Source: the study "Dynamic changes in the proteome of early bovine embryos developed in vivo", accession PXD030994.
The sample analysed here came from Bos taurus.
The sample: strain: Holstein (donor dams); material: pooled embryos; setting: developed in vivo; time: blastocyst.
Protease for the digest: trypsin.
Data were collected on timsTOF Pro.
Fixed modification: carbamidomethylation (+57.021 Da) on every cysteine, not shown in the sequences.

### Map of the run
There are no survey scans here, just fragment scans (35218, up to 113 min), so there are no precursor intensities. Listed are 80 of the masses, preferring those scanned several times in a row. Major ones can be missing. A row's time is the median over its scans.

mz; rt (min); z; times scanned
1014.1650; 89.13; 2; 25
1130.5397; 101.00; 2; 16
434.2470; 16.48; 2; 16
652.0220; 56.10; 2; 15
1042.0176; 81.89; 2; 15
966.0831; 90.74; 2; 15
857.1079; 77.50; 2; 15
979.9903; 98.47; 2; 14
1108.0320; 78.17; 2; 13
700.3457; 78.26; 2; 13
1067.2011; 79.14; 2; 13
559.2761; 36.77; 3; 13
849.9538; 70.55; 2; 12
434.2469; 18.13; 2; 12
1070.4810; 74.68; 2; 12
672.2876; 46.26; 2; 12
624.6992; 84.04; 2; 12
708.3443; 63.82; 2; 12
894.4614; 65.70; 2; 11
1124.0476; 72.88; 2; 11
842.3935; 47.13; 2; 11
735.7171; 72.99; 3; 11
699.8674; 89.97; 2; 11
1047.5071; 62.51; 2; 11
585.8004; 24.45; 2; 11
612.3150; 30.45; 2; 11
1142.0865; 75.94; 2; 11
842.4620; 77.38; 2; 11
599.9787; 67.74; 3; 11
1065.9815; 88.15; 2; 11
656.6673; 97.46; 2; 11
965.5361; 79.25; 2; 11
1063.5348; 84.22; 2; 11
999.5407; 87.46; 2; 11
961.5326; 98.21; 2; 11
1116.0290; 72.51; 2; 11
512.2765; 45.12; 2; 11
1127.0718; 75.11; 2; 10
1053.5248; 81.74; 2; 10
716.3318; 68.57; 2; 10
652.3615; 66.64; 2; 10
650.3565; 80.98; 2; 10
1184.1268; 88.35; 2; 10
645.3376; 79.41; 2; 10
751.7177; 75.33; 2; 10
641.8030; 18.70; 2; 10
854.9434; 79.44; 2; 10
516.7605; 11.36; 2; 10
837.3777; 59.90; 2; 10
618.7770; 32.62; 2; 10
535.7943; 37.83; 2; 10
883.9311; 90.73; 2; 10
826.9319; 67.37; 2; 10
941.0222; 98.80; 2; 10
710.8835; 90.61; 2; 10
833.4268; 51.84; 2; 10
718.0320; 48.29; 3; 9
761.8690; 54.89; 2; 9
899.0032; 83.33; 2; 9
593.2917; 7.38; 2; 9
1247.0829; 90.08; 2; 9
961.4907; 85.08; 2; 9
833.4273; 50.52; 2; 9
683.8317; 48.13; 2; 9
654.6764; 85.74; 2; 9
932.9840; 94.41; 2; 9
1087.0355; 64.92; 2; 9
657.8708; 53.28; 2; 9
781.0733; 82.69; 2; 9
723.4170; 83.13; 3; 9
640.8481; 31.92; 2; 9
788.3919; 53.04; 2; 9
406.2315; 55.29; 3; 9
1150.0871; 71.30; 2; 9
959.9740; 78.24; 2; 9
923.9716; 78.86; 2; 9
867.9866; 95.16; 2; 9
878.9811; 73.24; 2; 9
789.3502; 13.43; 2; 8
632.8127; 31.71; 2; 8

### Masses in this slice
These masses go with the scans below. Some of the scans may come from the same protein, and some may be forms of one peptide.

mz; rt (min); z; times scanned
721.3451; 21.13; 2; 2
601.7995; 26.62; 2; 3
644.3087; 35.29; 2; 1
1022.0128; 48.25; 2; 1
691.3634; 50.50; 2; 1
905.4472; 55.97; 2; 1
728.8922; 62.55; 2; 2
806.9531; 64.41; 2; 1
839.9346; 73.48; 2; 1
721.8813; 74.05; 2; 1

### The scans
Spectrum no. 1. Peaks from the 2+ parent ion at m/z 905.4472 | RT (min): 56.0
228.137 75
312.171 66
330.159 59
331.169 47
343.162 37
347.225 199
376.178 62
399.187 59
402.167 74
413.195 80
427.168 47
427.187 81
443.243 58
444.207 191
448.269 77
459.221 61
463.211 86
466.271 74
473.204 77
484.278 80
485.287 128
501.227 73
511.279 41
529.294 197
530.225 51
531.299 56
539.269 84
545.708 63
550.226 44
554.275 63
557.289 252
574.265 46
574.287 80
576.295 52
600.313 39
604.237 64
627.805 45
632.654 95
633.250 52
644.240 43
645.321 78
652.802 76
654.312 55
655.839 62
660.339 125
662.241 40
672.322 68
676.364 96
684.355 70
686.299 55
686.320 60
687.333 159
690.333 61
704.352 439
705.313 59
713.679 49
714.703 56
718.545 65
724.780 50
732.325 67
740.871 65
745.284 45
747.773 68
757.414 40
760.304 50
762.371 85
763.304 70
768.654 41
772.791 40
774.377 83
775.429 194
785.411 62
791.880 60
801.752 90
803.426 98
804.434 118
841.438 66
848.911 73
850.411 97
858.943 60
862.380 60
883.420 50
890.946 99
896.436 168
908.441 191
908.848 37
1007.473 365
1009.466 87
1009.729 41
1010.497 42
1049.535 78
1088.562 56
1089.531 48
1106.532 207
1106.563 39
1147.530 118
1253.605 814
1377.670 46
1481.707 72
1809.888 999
Best match: LNTDLFVTGSYDHTVK
Confidence in the match: very strong, 99%
Labelled peaks: 347.225 -> y3 +TVK, 484.278 -> y4 +H, 762.371 -> y6 +YD, 1007.473 -> y9 +TGS, 1106.563 -> y10 +V, 1253.605 -> y11 +F, 1481.707 -> y13 +DL, 791.880 -> y14++ +T, 848.911 -> y15++ +N, 228.137 -> b2 +LN, 444.207 -> b4 +TD, 557.289 -> b5 +L, 704.352 -> b6 +F, 803.426 -> b7 +V, 732.325 -> b13++, 466.271 -> y4-H2O, 1089.531 -> y10-NH3, 427.187 -> b4-NH3, 539.269 -> b5-H2O, 687.333 -> b6-NH3, 785.411 -> b7-H2O, 529.294 -> a5, 676.364 -> a6, 775.429 -> a7, 896.436 -> p-H2O++, 1809.888 -> p

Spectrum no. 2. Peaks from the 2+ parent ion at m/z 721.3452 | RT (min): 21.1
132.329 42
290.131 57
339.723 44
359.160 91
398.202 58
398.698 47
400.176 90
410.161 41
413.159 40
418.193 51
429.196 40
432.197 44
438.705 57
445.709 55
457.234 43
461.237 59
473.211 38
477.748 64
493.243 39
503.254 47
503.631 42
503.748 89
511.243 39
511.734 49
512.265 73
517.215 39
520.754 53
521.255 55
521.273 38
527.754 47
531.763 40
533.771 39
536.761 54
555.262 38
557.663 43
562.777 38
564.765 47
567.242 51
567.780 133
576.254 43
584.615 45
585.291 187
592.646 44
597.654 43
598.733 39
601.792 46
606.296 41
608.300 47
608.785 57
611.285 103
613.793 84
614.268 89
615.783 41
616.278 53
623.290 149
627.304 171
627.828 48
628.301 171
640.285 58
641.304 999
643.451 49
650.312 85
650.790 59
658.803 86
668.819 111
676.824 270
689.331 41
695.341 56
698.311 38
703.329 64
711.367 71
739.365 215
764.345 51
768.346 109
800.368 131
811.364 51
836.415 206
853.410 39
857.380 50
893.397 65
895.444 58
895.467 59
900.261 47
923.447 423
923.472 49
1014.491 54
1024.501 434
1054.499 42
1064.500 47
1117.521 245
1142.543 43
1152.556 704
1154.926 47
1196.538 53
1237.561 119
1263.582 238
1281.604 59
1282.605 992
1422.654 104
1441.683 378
Best match: LDAERGPPSTQEAA
Confidence in the match: very strong, 99%
Labelled peaks: 290.131 -> y3 +EAA, 418.193 -> y4 +Q, 703.329 -> y7 +PST, 800.368 -> y8 +P, 857.380 -> y9 +G, 1142.543 -> y11 +ER, 429.196 -> b4, 585.291 -> b5 +R, 739.365 -> b7 +GP, 836.415 -> b8 +P, 923.447 -> b9 +S, 1024.501 -> b10 +T, 1152.556 -> b11 +Q, 1281.604 -> b12 +E, 641.304 -> b12++, 676.824 -> b13++ +A, 400.176 -> y4-H2O, 562.777 -> y11-H2O++, 1196.538 -> y12-NH3, 503.748 -> b10-H2O++, 567.780 -> b11-H2O++, 1263.582 -> b12-H2O, 1441.683 -> p, 640.285 -> internal PPSTQE

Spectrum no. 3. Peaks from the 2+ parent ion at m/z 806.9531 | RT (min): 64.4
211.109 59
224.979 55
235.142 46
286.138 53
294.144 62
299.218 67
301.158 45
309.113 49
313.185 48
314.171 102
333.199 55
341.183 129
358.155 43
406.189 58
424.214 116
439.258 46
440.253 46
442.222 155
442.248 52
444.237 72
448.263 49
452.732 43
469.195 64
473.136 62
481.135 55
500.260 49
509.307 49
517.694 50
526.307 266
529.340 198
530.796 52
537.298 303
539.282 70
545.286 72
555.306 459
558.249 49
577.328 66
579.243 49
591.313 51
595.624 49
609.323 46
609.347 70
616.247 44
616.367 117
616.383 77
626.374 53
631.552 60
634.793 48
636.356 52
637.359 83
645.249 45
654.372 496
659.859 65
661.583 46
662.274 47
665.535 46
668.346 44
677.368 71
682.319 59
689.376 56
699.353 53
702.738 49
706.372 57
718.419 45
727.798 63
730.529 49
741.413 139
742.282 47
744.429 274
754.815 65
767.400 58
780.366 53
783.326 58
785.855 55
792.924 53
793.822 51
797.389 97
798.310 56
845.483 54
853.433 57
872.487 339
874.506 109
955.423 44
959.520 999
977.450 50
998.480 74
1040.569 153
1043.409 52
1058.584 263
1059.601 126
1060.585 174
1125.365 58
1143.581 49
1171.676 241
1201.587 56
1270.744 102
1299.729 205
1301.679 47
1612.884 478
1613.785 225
Best match: ELAQLVSQQSGLIAR
Confidence in the match: very strong, 99%
Labelled peaks: 529.340 -> y5, 616.383 -> y6 +S, 744.429 -> y7 +Q, 872.487 -> y8 +Q, 959.520 -> y9 +S, 1058.584 -> y10 +V, 1171.676 -> y11 +L, 1299.729 -> y12 +Q, 314.171 -> b3 +ELA, 442.222 -> b4 +Q, 555.306 -> b5 +L, 654.372 -> b6 +V, 741.413 -> b7 +S, 1040.569 -> y10-H2O, 577.328 -> y11-H2O++, 677.368 -> y13-NH3++, 424.214 -> b4-H2O, 537.298 -> b5-H2O, 636.356 -> b6-H2O, 637.359 -> b6-NH3, 1612.884 -> p, 313.185 -> internal LAQ

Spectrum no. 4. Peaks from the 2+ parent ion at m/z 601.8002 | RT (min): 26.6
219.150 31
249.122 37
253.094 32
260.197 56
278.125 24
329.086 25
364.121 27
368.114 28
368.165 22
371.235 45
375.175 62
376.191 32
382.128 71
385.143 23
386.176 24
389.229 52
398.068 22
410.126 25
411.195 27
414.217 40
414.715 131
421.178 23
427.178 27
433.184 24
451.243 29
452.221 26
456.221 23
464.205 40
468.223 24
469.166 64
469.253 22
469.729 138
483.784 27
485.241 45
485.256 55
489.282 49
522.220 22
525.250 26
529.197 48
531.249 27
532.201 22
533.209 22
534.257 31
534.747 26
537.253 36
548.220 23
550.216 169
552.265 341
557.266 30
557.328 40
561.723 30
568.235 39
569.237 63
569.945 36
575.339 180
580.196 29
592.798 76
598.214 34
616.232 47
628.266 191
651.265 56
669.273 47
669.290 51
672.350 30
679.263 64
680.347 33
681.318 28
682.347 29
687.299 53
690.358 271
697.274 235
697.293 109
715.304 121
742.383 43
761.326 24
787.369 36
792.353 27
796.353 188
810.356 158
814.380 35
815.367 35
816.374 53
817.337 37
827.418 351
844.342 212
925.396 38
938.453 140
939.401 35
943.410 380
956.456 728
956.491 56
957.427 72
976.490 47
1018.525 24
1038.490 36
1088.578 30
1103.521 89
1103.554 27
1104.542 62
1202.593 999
Best match: VFEHDSVELK
Confidence in the match: very strong, 99%
Labelled peaks: 260.197 -> y2 +LK, 575.339 -> y5 +SVE, 690.358 -> y6 +D, 827.418 -> y7 +H, 414.217 -> y7++, 956.456 -> y8 +E, 1103.521 -> y9 +F, 552.265 -> y9++, 376.191 -> b3 +VFE, 628.266 -> b5 +HD, 715.304 -> b6 +S, 814.380 -> b7 +V, 943.410 -> b8 +E, 371.235 -> y3-H2O, 557.328 -> y5-H2O, 672.350 -> y6-H2O, 938.453 -> y8-H2O, 469.729 -> y8-H2O++, 697.293 -> b6-H2O, 796.353 -> b7-H2O, 925.396 -> b8-H2O, 1038.490 -> b9-H2O, 219.150 -> a2, 592.798 -> p-H2O++, 1202.593 -> p, 253.094 -> internal HD, 469.166 -> internal EHDS, 529.197 -> internal FEHD

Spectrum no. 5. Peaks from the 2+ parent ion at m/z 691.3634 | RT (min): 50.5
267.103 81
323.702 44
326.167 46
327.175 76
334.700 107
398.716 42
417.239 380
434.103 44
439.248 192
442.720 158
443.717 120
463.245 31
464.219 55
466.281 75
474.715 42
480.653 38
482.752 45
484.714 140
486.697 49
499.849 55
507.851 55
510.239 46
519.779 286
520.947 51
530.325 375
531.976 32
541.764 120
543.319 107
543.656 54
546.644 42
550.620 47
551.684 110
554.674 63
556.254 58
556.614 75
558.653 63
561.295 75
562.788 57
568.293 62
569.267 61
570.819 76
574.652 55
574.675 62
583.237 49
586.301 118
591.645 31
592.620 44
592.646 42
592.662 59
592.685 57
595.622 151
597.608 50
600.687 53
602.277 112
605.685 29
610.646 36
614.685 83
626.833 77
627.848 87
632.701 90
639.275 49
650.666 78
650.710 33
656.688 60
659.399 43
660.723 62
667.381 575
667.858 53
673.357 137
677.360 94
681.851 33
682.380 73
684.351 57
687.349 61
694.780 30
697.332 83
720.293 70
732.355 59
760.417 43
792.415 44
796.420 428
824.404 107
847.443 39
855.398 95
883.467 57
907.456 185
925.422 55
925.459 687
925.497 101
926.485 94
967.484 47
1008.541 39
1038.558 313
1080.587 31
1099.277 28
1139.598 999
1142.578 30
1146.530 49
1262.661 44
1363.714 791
Best match: ELTLEEHLIER
Confidence in the match: very strong, 99%
Labelled peaks: 417.239 -> y3 +IER, 530.325 -> y4 +L, 667.381 -> y5 +H, 796.420 -> y6 +E, 398.716 -> y6++, 925.459 -> y7 +E, 463.245 -> y7++, 1038.558 -> y8 +L, 519.779 -> y8++, 1139.598 -> y9 +T, 626.833 -> y10++ +L, 586.301 -> b5, 907.456 -> y7-H2O, 561.295 -> y9-H2O++, 326.167 -> b3-H2O, 439.248 -> b4-H2O, 568.293 -> b5-H2O, 697.332 -> b6-H2O

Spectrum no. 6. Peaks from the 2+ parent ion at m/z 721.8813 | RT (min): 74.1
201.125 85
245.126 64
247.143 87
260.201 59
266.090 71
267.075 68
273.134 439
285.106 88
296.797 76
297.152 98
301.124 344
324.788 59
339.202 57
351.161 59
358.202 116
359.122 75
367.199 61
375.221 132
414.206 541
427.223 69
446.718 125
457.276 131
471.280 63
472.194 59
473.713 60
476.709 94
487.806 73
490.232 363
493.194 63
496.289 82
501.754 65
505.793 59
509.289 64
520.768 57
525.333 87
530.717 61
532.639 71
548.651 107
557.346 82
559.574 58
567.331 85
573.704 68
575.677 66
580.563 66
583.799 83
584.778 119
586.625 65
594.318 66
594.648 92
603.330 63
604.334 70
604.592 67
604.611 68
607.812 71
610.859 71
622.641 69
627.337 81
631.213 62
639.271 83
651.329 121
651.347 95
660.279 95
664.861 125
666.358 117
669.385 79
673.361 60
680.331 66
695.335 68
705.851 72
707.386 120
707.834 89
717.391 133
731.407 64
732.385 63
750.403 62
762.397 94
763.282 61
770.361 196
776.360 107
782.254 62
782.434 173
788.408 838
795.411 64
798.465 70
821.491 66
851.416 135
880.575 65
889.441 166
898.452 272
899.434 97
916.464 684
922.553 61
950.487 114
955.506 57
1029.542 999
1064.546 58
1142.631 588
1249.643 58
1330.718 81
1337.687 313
Best match: NWLLQGQLDDIK
Confidence in the match: very strong, 99%
Labelled peaks: 260.201 -> y2 +IK, 375.221 -> y3 +D, 603.330 -> y5 +LD, 788.408 -> y7 +GQ, 916.464 -> y8 +Q, 1029.542 -> y9 +L, 1142.631 -> y10 +L, 664.861 -> y11++ +W, 301.124 -> b2 +NW, 414.206 -> b3 +L, 358.202 -> y3-NH3, 898.452 -> y8-H2O, 899.434 -> y8-NH3, 509.289 -> b4-H2O, 695.335 -> b6-NH3, 273.134 -> a2, 427.223 -> internal LQGQ

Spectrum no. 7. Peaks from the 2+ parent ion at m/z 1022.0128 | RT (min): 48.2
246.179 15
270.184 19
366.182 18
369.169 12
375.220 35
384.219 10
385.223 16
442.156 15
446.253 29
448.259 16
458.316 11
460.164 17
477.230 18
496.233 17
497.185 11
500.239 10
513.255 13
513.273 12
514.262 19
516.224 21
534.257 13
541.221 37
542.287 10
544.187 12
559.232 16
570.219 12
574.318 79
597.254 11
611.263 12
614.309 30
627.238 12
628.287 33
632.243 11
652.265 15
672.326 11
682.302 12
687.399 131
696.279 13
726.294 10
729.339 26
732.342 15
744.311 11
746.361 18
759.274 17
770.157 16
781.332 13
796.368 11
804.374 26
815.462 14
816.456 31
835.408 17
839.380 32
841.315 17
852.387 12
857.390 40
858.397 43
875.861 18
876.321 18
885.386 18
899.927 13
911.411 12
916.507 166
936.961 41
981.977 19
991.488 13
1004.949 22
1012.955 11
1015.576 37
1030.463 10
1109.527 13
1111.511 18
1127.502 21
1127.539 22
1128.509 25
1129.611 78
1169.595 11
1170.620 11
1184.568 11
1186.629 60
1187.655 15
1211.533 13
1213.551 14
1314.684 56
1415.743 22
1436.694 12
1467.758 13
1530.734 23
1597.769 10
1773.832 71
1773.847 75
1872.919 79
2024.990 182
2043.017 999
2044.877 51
Best match: AVVNEDTQGNVTQLQAEVK
Confidence in the match: very strong, 99%
Labelled peaks: 246.179 -> y2 +VK, 375.220 -> y3 +E, 446.253 -> y4 +A, 574.318 -> y5 +Q, 687.399 -> y6 +L, 815.462 -> y7 +Q, 916.507 -> y8 +T, 1015.576 -> y9 +V, 1129.611 -> y10 +N, 1186.629 -> y11 +G, 1314.684 -> y12 +Q, 1415.743 -> y13 +T, 1530.734 -> y14 +D, 1773.847 -> y16 +NE, 1872.919 -> y17 +V, 936.961 -> y17++, 270.184 -> b3 +AVV, 384.219 -> b4 +N, 513.273 -> b5 +E, 628.287 -> b6 +D, 729.339 -> b7 +T, 857.390 -> b8 +Q, 1127.539 -> b11 +GNV, 1597.769 -> b15, 1169.595 -> y11-NH3, 496.233 -> b5-NH3, 611.263 -> b6-NH3, 839.380 -> b8-H2O, 1109.527 -> b11-H2O, 1211.533 -> b12-NH3, 2043.017 -> p, 460.164 -> internal NEDT, 858.397 -> b8 isotope

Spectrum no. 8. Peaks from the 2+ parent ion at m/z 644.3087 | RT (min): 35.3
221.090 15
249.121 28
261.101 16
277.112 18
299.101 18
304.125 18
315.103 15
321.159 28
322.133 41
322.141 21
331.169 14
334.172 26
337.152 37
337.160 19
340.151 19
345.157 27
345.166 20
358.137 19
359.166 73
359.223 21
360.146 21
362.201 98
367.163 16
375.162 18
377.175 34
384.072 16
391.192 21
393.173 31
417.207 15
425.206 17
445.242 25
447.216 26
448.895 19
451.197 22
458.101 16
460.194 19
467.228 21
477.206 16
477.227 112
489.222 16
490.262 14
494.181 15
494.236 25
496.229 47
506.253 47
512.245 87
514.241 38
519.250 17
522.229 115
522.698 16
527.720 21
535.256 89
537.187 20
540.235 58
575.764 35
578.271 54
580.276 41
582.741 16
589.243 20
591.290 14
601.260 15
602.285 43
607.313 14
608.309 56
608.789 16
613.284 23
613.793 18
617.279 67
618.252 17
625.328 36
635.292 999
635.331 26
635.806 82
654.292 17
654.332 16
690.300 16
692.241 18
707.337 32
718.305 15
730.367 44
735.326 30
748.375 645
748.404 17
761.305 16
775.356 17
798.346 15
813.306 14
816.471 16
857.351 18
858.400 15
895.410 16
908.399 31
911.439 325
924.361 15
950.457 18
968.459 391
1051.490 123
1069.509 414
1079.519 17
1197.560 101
Best match: AFTGYLGTDQSK
Confidence in the match: very strong, 99%
Labelled peaks: 362.201 -> y3 +QSK, 477.227 -> y4 +D, 578.271 -> y5 +T, 635.292 -> y6 +G, 748.375 -> y7 +L, 911.439 -> y8 +Y, 968.459 -> y9 +G, 1069.509 -> y10 +T, 535.256 -> y10++, 608.789 -> y11++ +F, 377.175 -> b4, 540.235 -> b5 +Y, 460.194 -> y4-NH3, 617.279 -> y6-H2O, 730.367 -> y7-H2O, 447.216 -> y8-H2O++, 1051.490 -> y10-H2O, 359.166 -> b4-H2O, 522.229 -> b5-H2O, 908.399 -> b9-H2O, 512.245 -> a5, 221.090 -> internal GY, 249.121 -> internal FT, 334.172 -> internal GYL, 391.192 -> internal GYLG

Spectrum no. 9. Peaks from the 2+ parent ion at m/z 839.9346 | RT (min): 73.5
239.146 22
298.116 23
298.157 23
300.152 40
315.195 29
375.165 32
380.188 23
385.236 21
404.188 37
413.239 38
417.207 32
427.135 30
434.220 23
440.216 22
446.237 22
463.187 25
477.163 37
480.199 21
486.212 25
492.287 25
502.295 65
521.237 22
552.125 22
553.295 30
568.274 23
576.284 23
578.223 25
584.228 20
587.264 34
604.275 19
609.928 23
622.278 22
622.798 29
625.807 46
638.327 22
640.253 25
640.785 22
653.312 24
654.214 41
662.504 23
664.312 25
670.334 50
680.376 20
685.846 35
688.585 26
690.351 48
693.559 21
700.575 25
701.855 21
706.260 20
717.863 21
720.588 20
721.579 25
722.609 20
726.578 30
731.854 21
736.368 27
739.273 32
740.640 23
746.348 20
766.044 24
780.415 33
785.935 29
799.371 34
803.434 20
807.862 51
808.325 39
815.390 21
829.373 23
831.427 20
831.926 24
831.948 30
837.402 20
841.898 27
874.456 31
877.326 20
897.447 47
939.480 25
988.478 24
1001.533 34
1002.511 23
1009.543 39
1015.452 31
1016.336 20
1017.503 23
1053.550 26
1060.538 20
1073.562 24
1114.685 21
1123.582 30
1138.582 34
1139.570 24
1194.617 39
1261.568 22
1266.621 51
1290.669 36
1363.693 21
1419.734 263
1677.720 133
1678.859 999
Best match: DALIQELQHELNQK
Confidence in the match: strong, 90%
Labelled peaks: 502.295 -> y4, 1009.543 -> y8, 1138.582 -> y9 +E, 1266.621 -> y10 +Q, 300.152 -> b3 +DAL, 413.239 -> b4 +I, 670.334 -> b6 +QE, 1290.669 -> b11, 440.216 -> y7-NH3++, 653.312 -> b6-NH3, 831.427 -> p-NH3++, 1678.859 -> p, 831.926 -> p-NH3++ isotope

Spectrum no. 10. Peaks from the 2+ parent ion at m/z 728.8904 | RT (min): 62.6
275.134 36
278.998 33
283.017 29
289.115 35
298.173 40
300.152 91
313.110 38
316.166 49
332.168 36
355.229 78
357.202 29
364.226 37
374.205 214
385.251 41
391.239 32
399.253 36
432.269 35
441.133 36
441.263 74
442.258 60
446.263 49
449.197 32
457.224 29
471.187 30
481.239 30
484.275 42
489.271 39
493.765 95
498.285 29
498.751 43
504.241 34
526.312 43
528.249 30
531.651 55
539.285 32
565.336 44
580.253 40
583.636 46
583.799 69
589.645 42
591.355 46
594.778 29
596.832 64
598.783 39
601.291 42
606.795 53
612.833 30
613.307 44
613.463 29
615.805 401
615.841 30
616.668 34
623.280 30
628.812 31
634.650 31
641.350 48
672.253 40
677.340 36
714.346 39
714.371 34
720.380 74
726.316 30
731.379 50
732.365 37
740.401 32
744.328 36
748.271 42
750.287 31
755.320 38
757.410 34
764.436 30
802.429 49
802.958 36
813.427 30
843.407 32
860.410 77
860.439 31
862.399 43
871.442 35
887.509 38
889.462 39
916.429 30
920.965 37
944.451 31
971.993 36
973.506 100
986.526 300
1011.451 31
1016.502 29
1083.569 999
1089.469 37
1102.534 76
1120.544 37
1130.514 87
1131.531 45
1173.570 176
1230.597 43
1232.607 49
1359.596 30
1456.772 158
Best match: LAVAELQENGVWK
Confidence in the match: strong, 90%
Labelled peaks: 432.269 -> y3 +VWK, 732.365 -> y6 +ENG, 860.439 -> y7 +Q, 973.506 -> y8 +L, 1102.534 -> y9 +E, 1173.570 -> y10 +A, 355.229 -> b4, 484.275 -> b5 +E, 316.166 -> y2-NH3, 714.346 -> y6-H2O, 843.407 -> y7-NH3, 720.380 -> p-NH3++, 1456.772 -> p

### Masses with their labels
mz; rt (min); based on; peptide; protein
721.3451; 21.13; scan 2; LDAERGPPSTQEAA; FARSA
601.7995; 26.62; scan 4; VFEHDSVELK; ESD
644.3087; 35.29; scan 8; AFTGYLGTDQSK; ESD
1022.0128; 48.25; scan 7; AVVNEDTQGNVTQLQAEVK; KIF15
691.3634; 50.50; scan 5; ELTLEEHLIER; NOC3L
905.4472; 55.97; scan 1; LNTDLFVTGSYDHTVK; UTP15
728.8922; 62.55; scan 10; LAVAELQENGVWK; PGM2L1
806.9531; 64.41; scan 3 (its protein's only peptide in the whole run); ELAQLVSQQSGLIAR; ANGPTL6 (rests on one peptide)
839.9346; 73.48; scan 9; DALIQELQHELNQK; KIF15
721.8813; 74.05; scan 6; NWLLQGQLDDIK; KIF15

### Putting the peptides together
- Scans 4 and 8: 2 peptides of S-formylglutathione hydrolase (ESD, Q08E20). These scans cover residues 18-27 and 187-198 of its 282 residues.
- Scans 6, 7 and 9: 3 peptides of Kinesin-like protein KIF15 (KIF15, A0AAA9T2V7). These scans cover residues 401-419, 1139-1152 and 1257-1268 of its 1430 residues.